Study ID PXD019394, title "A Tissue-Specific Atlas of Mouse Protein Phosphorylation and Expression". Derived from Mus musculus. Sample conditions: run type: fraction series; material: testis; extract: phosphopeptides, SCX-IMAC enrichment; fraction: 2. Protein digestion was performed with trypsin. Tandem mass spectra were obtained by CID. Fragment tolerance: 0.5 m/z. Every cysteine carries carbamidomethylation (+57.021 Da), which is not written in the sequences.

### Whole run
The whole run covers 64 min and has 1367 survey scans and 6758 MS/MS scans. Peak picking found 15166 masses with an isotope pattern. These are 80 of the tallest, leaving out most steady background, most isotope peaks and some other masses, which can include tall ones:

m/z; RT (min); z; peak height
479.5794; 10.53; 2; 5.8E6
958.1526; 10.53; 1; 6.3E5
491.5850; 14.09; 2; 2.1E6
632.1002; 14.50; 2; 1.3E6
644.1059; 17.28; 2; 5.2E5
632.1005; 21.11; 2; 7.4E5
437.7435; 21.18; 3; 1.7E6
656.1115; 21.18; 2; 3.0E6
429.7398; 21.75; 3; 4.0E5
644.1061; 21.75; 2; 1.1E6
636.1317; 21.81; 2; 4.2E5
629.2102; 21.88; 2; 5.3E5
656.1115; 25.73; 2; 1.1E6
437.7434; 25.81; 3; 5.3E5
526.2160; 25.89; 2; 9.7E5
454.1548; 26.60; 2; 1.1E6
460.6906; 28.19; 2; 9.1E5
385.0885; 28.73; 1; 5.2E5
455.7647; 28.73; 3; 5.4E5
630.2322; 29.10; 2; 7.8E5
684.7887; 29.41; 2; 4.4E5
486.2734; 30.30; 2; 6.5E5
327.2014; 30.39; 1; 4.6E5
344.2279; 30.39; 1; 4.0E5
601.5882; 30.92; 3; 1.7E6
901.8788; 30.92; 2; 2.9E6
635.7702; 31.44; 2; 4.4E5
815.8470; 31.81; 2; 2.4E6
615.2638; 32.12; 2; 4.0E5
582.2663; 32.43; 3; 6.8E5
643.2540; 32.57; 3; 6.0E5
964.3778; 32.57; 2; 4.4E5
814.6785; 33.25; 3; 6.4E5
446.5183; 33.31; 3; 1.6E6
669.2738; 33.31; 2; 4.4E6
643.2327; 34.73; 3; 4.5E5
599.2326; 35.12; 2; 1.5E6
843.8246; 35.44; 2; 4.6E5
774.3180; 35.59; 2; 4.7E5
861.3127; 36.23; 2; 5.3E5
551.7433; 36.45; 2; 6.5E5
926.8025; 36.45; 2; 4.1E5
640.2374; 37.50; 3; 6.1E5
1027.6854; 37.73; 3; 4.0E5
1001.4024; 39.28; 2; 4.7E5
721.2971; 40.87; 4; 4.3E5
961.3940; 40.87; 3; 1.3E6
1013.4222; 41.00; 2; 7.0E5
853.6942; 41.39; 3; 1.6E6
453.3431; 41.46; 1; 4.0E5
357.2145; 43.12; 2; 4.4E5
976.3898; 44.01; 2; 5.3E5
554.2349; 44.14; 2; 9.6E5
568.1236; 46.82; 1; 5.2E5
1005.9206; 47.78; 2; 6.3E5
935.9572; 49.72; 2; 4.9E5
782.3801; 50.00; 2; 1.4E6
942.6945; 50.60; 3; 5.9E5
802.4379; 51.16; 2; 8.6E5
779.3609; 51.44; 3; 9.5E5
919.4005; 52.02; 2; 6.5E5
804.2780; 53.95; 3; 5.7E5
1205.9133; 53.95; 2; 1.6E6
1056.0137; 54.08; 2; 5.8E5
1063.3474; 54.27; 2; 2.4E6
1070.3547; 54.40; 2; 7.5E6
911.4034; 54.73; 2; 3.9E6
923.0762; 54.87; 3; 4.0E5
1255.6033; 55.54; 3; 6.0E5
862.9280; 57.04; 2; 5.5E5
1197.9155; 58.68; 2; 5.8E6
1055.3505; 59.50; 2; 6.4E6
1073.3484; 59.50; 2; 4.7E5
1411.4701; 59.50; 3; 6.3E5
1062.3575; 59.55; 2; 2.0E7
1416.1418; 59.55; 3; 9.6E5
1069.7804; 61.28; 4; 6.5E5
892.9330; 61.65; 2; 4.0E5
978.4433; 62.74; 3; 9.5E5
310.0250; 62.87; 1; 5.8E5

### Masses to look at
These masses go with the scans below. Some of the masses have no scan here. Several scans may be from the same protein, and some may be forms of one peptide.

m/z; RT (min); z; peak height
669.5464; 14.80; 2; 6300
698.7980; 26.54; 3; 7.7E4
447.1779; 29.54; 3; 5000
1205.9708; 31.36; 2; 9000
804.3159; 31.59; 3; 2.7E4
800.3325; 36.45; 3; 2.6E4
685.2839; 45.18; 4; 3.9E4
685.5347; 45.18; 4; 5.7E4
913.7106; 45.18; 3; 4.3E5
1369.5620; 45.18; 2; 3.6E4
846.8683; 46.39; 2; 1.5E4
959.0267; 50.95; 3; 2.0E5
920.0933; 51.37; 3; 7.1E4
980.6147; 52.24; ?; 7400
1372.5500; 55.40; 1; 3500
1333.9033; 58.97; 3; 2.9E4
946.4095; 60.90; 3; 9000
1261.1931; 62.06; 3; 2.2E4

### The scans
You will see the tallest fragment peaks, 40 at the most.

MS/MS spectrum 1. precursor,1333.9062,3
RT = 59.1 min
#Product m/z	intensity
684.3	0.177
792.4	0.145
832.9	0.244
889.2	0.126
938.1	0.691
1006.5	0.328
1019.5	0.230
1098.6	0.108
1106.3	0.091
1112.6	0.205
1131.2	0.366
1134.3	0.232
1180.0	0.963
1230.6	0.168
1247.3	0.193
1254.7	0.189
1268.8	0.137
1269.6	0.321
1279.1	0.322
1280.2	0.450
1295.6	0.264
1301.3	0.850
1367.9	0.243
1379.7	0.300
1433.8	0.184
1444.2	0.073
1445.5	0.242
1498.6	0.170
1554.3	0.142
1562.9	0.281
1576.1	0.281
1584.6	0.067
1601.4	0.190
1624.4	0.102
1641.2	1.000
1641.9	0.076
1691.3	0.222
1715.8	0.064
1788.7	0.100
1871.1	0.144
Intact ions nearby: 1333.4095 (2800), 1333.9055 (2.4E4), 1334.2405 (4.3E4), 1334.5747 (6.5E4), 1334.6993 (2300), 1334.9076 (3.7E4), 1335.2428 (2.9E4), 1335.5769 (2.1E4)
Peak labels: y10 1112.6, y13(2+) 684.3, y17(2+) 938.1, y18(2+) 1019.5, y21(2+) 1180.0, y25(2+) 1433.8, y26(2+) 1498.6, y27(2+) 1562.9, b13 1641.9, b24(2+) 1444.2, b32(2+) 1871.1, y17-98(2+) 889.2, y27-18(2+) 1554.3, b10-18 1230.6, b13-17 1624.4, y20(2+) or y21-98(2+) 1131.2, parent-98(3+) 1301.3
Possible peptides: {"TFQQIQEEEDDDYPGS[+79.9663]YS[+79.9663]PQDPSAGPLLTEELIK": "65%", "TFQQIQEEEDDDYPGSY[+79.9663]S[+79.9663]PQDPSAGPLLTEELIK": "20%"}
The fragments leave the site open.
From: Regulation of nuclear pre-mRNA domain-containing protein 1B (Rprd1b, Q9CSU0), if the peptide is right

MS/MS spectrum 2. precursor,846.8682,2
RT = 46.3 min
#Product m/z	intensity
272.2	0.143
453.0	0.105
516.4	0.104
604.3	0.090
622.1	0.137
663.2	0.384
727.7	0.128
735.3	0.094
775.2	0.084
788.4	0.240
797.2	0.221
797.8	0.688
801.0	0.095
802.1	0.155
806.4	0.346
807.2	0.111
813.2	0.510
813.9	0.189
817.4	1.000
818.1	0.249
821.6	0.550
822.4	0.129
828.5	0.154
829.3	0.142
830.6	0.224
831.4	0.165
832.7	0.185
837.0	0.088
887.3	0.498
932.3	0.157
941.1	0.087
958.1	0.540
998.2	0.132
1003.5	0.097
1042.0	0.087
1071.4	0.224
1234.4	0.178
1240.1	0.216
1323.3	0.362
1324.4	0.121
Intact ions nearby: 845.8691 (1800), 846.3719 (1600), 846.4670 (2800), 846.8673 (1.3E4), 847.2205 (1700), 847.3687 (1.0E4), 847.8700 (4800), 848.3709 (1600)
Peak labels: y2 272.2, y3 453.0, y5 663.2, y7 887.3, y8 958.1, y9 1071.4, y10 1234.4, b5 622.1, b6 735.3, b7 806.4, y6-17 813.2, b5-18 604.3, b7-18 788.4, b9-98 932.3, parent-98(2+) 797.8
Possible peptides: {"TDEIYIAGS[+79.9663]PLT[+79.9663]PR": "99%"}
From: Retinoblastoma-like protein 2 (Rbl2, Q64700)

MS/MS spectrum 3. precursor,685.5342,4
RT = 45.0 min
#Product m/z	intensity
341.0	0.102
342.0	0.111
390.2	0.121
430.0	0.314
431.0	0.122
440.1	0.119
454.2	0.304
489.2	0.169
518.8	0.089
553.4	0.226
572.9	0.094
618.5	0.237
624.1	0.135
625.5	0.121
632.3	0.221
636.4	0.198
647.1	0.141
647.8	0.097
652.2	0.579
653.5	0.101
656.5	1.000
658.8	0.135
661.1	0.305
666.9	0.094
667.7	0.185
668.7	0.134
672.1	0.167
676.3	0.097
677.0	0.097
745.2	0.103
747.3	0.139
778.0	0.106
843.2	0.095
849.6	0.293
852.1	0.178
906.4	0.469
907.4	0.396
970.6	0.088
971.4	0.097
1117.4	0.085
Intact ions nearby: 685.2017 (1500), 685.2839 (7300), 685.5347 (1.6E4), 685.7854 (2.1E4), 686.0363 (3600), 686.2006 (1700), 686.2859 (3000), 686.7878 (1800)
Peak labels: y3 390.2, y4 489.2, y5 618.5, y6 747.3, y7(2+) 454.2, y8(2+) 518.8, y13(2+) 849.6, y14(2+) 906.4, b5 440.1, b6 553.4, b16(2+) 852.1, parent-98(4+) 661.1
Possible peptides: {"LAALALASSENSS[+79.9663]T[+79.9663]PEECEEVNEK at M+1": "25%", "LAALALASSENS[+79.9663]ST[+79.9663]PEECEEVNEK at M+1": "20%", "LAALALAS[+79.9663]SENSST[+79.9663]PEECEEVNEK at M+1": "15%", "LAALALASS[+79.9663]ENSST[+79.9663]PEECEEVNEK at M+1": "10%"}
The fragments leave the site open.
From: Nucleolar protein 56 (Nop56, Q9D6Z1), if the peptide is right

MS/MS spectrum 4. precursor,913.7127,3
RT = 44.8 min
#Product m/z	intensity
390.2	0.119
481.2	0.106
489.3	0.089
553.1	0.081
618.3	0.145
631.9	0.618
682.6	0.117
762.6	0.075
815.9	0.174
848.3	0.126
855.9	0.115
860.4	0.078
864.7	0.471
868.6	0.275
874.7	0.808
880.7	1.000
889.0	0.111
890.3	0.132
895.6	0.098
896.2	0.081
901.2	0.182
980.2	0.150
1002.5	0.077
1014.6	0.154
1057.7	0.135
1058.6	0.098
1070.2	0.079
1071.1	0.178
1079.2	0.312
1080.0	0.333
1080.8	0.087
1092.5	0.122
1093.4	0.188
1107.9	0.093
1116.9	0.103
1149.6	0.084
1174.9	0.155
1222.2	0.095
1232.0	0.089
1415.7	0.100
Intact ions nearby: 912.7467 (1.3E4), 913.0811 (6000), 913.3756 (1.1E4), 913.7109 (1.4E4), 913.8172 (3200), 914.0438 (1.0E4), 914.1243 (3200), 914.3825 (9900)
Peak labels: y3 390.2, y4 489.3, y5 618.3, y10(2+) 631.9, y16(2+) 1014.6, y17(2+) 1057.7, y18(2+) 1093.4, b6 553.1, b21(2+) 1174.9, b22(2+) 1232.0, y7-17 890.3, b9-18 860.4, parent-98(3+) 880.7
Possible peptides: {"LAALALASS[+79.9663]ENSST[+79.9663]PEECEEVNEK at M+1": "15%", "LAALALASS[+79.9663]ENSS[+79.9663]TPEECEEVNEK at M+1": "15%", "LAALALASSENS[+79.9663]ST[+79.9663]PEECEEVNEK at M+1": "15%", "LAALALASSENS[+79.9663]S[+79.9663]TPEECEEVNEK at M+1": "10%"}
The fragments leave the site open.
From: Nucleolar protein 56 (Nop56, Q9D6Z1), if the peptide is right

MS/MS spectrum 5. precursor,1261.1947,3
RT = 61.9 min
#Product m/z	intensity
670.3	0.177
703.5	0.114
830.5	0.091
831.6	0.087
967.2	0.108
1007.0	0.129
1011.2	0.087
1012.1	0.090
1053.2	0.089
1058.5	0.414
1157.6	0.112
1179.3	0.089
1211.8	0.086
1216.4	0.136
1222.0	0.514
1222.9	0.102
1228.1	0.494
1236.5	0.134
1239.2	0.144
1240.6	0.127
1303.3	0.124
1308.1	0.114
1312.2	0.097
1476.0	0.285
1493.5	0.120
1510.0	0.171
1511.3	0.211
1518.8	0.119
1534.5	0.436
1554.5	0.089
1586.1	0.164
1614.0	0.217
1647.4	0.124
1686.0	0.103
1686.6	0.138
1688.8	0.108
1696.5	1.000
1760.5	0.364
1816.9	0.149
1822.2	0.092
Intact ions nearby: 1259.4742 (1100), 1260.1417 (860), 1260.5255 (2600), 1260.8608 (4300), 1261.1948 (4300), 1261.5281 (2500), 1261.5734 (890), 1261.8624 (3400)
Peak labels: y8 830.5, y10 1058.5, y11 1157.6, y23(2+) 1308.1, y27(2+) 1534.5, y30(2+) 1696.5, b23(2+) 1312.2, b26(2+) 1476.0, b27(2+) 1511.3, b32(2+) 1760.5, y6-18 670.3, b15-18 1686.6, b29-98(2+) 1554.5, b30(2+) or y30-98(2+) 1647.4, parent-98(3+) 1228.1
Possible peptides: {"STTVPNIDGS[+79.9663]LNT[+79.9663]EDDDDDEDDVVDLAANSLLNK at M+2": "10%", "S[+79.9663]TTVPNIDGS[+79.9663]LNTEDDDDDEDDVVDLAANSLLNK at M+2": "10%", "S[+79.9663]TTVPNIDGSLNT[+79.9663]EDDDDDEDDVVDLAANSLLNK at M+2": "10%"}
The fragments leave the site open.
From: ATP-dependent RNA helicase DDX25 (Ddx25, Q9QY15), if the peptide is right

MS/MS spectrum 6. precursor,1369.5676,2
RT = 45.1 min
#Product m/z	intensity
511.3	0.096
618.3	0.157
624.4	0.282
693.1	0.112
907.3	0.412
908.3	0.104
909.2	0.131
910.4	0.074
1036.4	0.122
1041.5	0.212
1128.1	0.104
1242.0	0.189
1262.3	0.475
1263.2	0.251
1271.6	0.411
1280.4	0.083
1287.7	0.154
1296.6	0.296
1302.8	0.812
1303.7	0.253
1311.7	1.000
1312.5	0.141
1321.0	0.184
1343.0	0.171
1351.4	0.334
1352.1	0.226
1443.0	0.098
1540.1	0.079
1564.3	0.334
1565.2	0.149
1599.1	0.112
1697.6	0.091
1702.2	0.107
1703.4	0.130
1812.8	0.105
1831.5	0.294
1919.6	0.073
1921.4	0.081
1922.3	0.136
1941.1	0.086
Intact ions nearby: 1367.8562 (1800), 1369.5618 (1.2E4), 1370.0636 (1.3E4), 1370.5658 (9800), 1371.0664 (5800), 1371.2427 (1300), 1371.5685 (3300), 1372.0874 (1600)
Peak labels: y5 618.3, y7 907.3, y8 1036.4, y10 1262.3, y13 1697.6, y21(2+) 1242.0, b7 624.4, b11 1041.5, b17 1831.5, parent-98(2+) 1321.0, y7+i 908.3, y10+i 1263.2
Possible peptides: {"LAALALASSENS[+79.9663]ST[+79.9663]PEECEEVNEK": "30%", "LAALALASSENSS[+79.9663]T[+79.9663]PEECEEVNEK": "25%", "LAALALASSENS[+79.9663]S[+79.9663]TPEECEEVNEK": "20%"}
The fragments leave the site open.
From: Nucleolar protein 56 (Nop56, Q9D6Z1), if the peptide is right

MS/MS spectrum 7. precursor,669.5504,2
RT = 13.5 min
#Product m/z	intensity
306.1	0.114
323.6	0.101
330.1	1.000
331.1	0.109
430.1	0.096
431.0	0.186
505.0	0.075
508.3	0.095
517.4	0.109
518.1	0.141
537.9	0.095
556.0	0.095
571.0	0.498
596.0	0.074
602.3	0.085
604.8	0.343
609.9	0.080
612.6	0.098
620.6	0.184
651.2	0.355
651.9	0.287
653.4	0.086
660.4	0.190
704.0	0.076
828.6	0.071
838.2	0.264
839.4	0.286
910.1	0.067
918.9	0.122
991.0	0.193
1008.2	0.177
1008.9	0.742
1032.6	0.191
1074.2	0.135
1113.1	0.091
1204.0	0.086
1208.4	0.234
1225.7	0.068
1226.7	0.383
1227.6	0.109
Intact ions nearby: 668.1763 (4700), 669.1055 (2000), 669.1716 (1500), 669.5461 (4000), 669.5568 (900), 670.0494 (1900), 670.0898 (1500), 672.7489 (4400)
Peak labels: nothing assigned
Possible peptides: no confident match

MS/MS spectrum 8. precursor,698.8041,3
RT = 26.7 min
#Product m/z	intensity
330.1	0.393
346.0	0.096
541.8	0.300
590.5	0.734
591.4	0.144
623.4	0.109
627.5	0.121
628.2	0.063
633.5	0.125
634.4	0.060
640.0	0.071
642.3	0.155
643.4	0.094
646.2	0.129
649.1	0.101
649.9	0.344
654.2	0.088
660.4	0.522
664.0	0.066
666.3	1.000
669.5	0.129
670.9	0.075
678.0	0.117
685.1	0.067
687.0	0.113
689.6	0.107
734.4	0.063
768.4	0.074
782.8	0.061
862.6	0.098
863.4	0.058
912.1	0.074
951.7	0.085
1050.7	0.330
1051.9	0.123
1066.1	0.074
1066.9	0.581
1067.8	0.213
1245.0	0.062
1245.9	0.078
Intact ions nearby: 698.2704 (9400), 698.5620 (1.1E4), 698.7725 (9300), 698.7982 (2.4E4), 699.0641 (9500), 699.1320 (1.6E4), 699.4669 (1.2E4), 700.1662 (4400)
Peak labels: nothing assigned
Possible peptides: no peptide assigned

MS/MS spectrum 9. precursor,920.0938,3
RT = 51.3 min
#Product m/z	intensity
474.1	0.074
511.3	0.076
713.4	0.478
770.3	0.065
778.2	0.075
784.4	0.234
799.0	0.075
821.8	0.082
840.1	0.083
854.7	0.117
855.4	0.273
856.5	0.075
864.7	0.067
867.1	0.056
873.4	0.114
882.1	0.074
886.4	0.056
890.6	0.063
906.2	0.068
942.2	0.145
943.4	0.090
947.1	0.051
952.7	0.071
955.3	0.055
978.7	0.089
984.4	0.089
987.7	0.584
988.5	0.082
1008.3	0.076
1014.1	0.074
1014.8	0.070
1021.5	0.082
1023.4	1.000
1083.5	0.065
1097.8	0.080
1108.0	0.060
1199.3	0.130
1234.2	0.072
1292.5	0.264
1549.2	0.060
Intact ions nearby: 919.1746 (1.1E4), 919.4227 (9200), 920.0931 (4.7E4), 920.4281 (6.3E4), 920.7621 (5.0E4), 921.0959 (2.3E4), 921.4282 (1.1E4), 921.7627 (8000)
Peak labels: y6 713.4, y7 784.4, y8 855.4, y20(2+) 942.2, b19(2+) 873.4, b22(2+) 987.7, b23(2+) 1023.4, b27(2+) 1199.3, b28(2+) 1292.5, y8+i 856.5
Possible peptides: {"S[+79.9663]PGEPSAAVAPAAAGCEAASAAAPAALWR": "55%"}
From: NAD-dependent protein deacetylase sirtuin-1 (Sirt1, Q923E4), if the peptide is right

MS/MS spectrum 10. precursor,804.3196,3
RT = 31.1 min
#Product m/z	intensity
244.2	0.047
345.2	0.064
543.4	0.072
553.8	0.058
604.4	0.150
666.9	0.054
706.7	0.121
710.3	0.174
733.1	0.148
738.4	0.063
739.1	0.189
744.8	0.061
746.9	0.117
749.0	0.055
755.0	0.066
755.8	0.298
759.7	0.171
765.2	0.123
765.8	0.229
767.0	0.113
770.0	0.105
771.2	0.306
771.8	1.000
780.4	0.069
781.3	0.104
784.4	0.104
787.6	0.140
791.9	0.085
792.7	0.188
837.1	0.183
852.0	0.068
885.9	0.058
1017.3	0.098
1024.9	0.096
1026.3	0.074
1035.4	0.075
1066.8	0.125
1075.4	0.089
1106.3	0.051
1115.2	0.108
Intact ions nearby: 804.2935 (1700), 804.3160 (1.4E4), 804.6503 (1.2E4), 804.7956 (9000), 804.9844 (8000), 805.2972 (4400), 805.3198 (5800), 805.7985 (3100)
Peak labels: y2 244.2, y3 345.2, y5 543.4, y6 710.3, y7 781.3, y11(2+) 604.4, b6 738.4, b9 1075.4, b13(2+) 780.4, b10-98 1106.3, b10-98(2+) 553.8, b12-98(2+) 666.9, b12-18(2+) 706.7, b16-98(2+) 885.9, b18-18(2+) 1024.9, b19-98(2+) 1035.4, y14-98(2+) or b7-98 739.1, parent-98(3+) 771.8
Possible peptides: {"SS[+79.9663]PKEEVAS[+79.9663]EPEEAAS[+79.9663]PTTPK": "60%", "S[+79.9663]S[+79.9663]PKEEVASEPEEAAS[+79.9663]PTTPK": "20%", "S[+79.9663]SPKEEVAS[+79.9663]EPEEAAS[+79.9663]PTTPK": "15%"}
The fragments leave the site open.
From: Nucleolar protein 56 (Nop56, Q9D6Z1)

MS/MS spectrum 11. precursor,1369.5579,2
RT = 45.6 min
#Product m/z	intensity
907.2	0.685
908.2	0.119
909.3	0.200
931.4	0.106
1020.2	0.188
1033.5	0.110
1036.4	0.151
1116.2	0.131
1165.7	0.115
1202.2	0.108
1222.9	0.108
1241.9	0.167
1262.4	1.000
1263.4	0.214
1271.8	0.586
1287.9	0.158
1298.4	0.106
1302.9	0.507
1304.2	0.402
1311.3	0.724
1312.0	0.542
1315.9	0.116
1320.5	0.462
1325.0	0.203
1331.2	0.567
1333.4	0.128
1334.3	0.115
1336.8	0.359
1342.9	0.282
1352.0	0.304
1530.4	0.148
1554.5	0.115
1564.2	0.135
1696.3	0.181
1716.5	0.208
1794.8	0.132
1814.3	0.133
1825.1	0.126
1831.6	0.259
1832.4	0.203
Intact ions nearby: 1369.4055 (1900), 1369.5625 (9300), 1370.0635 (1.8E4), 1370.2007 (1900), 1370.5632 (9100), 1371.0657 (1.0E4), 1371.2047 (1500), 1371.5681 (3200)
Peak labels: y7 907.2, y8 1036.4, y10 1262.4, y12 1530.4, y21(2+) 1241.9, b17 1831.6, b10-98 909.3, parent-98(2+) 1320.5, y7+i 908.2, y10+i 1263.4
Possible peptides: {"LAALALAS[+79.9663]SENSST[+79.9663]PEECEEVNEK": "20%", "LAALALASSENS[+79.9663]ST[+79.9663]PEECEEVNEK": "20%", "LAALALASS[+79.9663]ENSST[+79.9663]PEECEEVNEK": "15%", "LAALALASSENSS[+79.9663]T[+79.9663]PEECEEVNEK": "10%"}
The fragments leave the site open.
From: Nucleolar protein 56 (Nop56, Q9D6Z1), if the peptide is right

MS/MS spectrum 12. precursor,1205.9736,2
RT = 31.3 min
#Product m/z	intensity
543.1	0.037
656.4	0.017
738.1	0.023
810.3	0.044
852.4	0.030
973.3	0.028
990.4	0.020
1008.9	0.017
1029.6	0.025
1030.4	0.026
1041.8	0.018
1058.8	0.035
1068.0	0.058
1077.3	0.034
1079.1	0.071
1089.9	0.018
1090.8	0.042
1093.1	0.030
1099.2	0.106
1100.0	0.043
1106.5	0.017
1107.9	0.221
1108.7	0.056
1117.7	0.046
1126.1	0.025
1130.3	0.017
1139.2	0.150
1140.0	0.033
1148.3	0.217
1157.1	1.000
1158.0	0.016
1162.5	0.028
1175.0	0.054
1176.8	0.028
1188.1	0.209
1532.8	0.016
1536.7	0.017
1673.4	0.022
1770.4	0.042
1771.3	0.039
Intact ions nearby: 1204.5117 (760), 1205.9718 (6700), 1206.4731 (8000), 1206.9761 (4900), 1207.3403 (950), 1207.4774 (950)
Peak labels: y5 543.1, y8 852.4, y19(2+) 1079.1, y20(2+) 1162.5, b6 738.1, b8-98 810.3, b10-98 1106.5, b14-98 1532.8, b16-98 1770.4, parent-98(2+) 1157.1, b16-98+i 1771.3
Possible peptides: {"SS[+79.9663]PKEEVAS[+79.9663]EPEEAAS[+79.9663]PTTPK": "75%", "S[+79.9663]SPKEEVAS[+79.9663]EPEEAAS[+79.9663]PTTPK": "5%"}
The fragments leave the site open.
From: Nucleolar protein 56 (Nop56, Q9D6Z1), if the peptide is right

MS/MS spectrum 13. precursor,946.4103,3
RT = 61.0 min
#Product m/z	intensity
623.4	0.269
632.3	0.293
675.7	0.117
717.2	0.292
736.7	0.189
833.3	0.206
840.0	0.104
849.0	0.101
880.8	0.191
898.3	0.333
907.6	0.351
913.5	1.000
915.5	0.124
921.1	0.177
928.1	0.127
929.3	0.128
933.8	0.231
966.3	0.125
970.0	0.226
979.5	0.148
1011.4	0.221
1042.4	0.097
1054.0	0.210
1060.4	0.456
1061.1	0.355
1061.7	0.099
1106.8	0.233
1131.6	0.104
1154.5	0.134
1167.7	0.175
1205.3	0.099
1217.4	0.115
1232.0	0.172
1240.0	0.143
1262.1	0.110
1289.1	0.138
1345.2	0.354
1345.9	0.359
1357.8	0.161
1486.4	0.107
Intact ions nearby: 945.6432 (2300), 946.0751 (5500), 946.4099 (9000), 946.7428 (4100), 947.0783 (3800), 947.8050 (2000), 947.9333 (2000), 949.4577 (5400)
Peak labels: y5 632.3, y7 898.3, y11(2+) 675.7, y14(2+) 833.3, y18(2+) 1060.4, y21(2+) 1232.0, b6 717.2, b8 929.3, b9 1042.4, b17(2+) 970.0, b20(2+) 1167.7, b23(2+) 1345.9, y15-98(2+) 849.0, b17-98(2+) 921.1, parent-98(3+) 913.5
Possible peptides: {"LFIDDLPDLEDAEGT[+79.9663]DVS[+79.9663]VEDQIK at M+1": "90%"}
From: Dynein axonemal assembly factor 1 (Dnaaf1, Q9D2H9)

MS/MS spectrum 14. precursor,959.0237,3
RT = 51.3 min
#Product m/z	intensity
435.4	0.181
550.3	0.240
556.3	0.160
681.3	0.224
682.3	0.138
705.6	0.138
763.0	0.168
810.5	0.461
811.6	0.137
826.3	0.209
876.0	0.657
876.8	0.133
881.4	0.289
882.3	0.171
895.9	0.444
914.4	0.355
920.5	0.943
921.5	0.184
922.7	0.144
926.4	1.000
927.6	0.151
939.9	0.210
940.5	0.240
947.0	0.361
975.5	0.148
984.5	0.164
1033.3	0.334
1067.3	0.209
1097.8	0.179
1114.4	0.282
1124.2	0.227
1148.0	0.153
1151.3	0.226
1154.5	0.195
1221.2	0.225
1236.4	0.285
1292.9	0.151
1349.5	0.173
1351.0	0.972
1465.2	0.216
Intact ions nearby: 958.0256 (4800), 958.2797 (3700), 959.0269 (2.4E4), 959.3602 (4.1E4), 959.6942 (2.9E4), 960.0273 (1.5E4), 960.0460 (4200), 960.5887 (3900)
Peak labels: y3 435.4, y4 550.3, y5 681.3, y6 810.5, y7 881.4, y9 1067.3, y14(2+) 705.6, b5 556.3, b12 1465.2, b16(2+) 876.0, b20(2+) 1033.3, b21(2+) 1097.8, b23(2+) 1221.2, b25(2+) 1351.0, b17-18(2+) 895.9, b20-98(2+) 984.5, b22-98(2+) 1114.4, b22-18(2+) 1154.5, parent-98(3+) 926.4, y6+i 811.6, y7+i 882.3
Possible peptides: {"VQEAQDS[+79.9663]DS[+79.9663]DTEGGATGGEAEMDFLR": "30%", "VQEAQDS[+79.9663]DSDTEGGAT[+79.9663]GGEAEMDFLR": "15%", "VQEAQDS[+79.9663]DSDT[+79.9663]EGGATGGEAEMDFLR": "15%", "VQEAQDSDS[+79.9663]DT[+79.9663]EGGATGGEAEMDFLR": "10%"}
The fragments leave the site open.
From: NAD-dependent protein deacetylase sirtuin-2 (Sirt2, Q8VDQ8), if the peptide is right

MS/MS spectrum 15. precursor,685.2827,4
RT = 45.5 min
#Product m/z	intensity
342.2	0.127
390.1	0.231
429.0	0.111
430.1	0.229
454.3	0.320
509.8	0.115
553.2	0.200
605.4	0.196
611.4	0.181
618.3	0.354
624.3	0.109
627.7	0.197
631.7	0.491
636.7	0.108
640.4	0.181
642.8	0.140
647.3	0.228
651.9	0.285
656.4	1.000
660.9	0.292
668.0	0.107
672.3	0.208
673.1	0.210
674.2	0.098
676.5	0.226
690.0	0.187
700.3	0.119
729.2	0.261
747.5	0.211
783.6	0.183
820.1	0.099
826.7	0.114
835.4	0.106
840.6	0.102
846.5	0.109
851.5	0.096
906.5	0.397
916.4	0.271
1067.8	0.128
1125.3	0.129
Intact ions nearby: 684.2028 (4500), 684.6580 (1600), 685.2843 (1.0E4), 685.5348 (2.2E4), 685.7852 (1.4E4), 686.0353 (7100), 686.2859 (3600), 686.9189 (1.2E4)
Peak labels: y3 390.1, y5 618.3, y6 747.5, y7(2+) 454.3, y10(2+) 631.7, b6 553.2, b7 624.3, b17(2+) 916.4, b20(2+) 1125.3, y6-18 729.2, b14-98(2+) 690.0, parent-98(4+) 660.9
Possible peptides: {"LAALALAS[+79.9663]SENSST[+79.9663]PEECEEVNEK": "15%", "LAALALASS[+79.9663]ENSST[+79.9663]PEECEEVNEK": "15%", "LAALALASSENS[+79.9663]ST[+79.9663]PEECEEVNEK": "10%", "LAALALAS[+79.9663]SENS[+79.9663]STPEECEEVNEK": "10%"}
The fragments leave the site open.
From: Nucleolar protein 56 (Nop56, Q9D6Z1), if the peptide is right

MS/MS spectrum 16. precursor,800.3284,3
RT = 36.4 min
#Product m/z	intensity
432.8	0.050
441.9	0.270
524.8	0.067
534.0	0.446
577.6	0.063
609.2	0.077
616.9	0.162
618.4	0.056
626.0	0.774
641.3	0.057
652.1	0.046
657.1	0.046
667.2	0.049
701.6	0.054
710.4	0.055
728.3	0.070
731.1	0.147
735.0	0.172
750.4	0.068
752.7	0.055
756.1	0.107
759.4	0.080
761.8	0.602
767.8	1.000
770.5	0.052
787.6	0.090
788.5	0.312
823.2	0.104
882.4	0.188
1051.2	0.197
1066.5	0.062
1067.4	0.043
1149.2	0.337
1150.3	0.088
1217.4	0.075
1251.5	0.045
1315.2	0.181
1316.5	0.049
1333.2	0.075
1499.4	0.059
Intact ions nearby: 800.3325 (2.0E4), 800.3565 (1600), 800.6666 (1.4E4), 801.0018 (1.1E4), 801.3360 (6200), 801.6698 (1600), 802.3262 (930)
Peak labels: y7 641.3, y8 728.3, y10 882.4, y10(2+) 441.9, y12 1066.5, y12(2+) 534.0, y14(2+) 626.0, y16(2+) 731.1, b9 1149.2, b11 1333.2, y12-18(2+) 524.8, y14-18(2+) 616.9, b5-18 657.1, b9-98 1051.2, b11-18 1315.2, b11-98(2+) 618.4, b13-18 1499.4, b13-98(2+) 710.4, b13-18(2+) 750.4, b15-98(2+) 787.6, parent-98(3+) 767.8, y12+i 1067.4, b9+i 1150.3
Possible peptides: {"SRS[+79.9663]PS[+79.9663]PS[+79.9663]PLPSPSPGSGPSAGPR": "45%", "S[+79.9663]RS[+79.9663]PS[+79.9663]PSPLPSPSPGSGPSAGPR": "30%", "S[+79.9663]RS[+79.9663]PSPS[+79.9663]PLPSPSPGSGPSAGPR": "10%", "S[+79.9663]RSPS[+79.9663]PS[+79.9663]PLPSPSPGSGPSAGPR": "5%"}
The fragments leave the site open.
From: SH3 and multiple ankyrin repeat domains protein 3 (Shank3, Q4ACU6)

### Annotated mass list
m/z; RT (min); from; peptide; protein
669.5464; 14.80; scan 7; unknown; -
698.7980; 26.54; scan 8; unknown; -
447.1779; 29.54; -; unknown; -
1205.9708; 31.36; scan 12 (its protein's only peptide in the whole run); SS[+79.9663]PKEEVAS[+79.9663]EPEEAAS[+79.9663]PTTPK (uncertain); Nop56, if the peptide is right (rests on one peptide)
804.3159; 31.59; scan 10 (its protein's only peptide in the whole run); SS[+79.9663]PKEEVAS[+79.9663]EPEEAAS[+79.9663]PTTPK (site uncertain); Nop56 (rests on one peptide)
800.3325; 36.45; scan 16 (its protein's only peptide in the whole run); SRS[+79.9663]PS[+79.9663]PS[+79.9663]PLPSPSPGSGPSAGPR (site uncertain); Shank3 (rests on one peptide)
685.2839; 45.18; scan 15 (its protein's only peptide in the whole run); LAALALAS[+79.9663]SENSST[+79.9663]PEECEEVNEK (only a guess); Nop56, if the peptide is right (rests on one peptide)
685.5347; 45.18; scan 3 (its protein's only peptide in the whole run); LAALALASSENSS[+79.9663]T[+79.9663]PEECEEVNEK at M+1 (only a guess); Nop56, if the peptide is right (rests on one peptide)
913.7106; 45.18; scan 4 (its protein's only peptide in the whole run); LAALALASS[+79.9663]ENSST[+79.9663]PEECEEVNEK at M+1 (only a guess); Nop56, if the peptide is right (rests on one peptide)
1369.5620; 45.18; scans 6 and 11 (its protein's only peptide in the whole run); LAALALASSENS[+79.9663]ST[+79.9663]PEECEEVNEK (only a guess); Nop56, if the peptide is right (rests on one peptide)
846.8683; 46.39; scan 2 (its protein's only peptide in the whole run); TDEIYIAGS[+79.9663]PLT[+79.9663]PR; Rbl2 (rests on one peptide)
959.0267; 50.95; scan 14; VQEAQDS[+79.9663]DS[+79.9663]DTEGGATGGEAEMDFLR (only a guess); Sirt2, if the peptide is right
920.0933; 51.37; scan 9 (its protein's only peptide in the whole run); S[+79.9663]PGEPSAAVAPAAAGCEAASAAAPAALWR (uncertain); Sirt1, if the peptide is right (rests on one peptide)
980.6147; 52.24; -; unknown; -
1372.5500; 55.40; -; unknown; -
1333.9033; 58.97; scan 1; TFQQIQEEEDDDYPGS[+79.9663]YS[+79.9663]PQDPSAGPLLTEELIK (uncertain); Rprd1b, if the peptide is right
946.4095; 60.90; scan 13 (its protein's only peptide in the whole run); LFIDDLPDLEDAEGT[+79.9663]DVS[+79.9663]VEDQIK at M+1; Dnaaf1 (rests on one peptide)
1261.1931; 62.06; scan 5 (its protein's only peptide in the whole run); STTVPNIDGS[+79.9663]LNT[+79.9663]EDDDDDEDDVVDLAANSLLNK at M+2 (only a guess); Ddx25, if the peptide is right (rests on one peptide)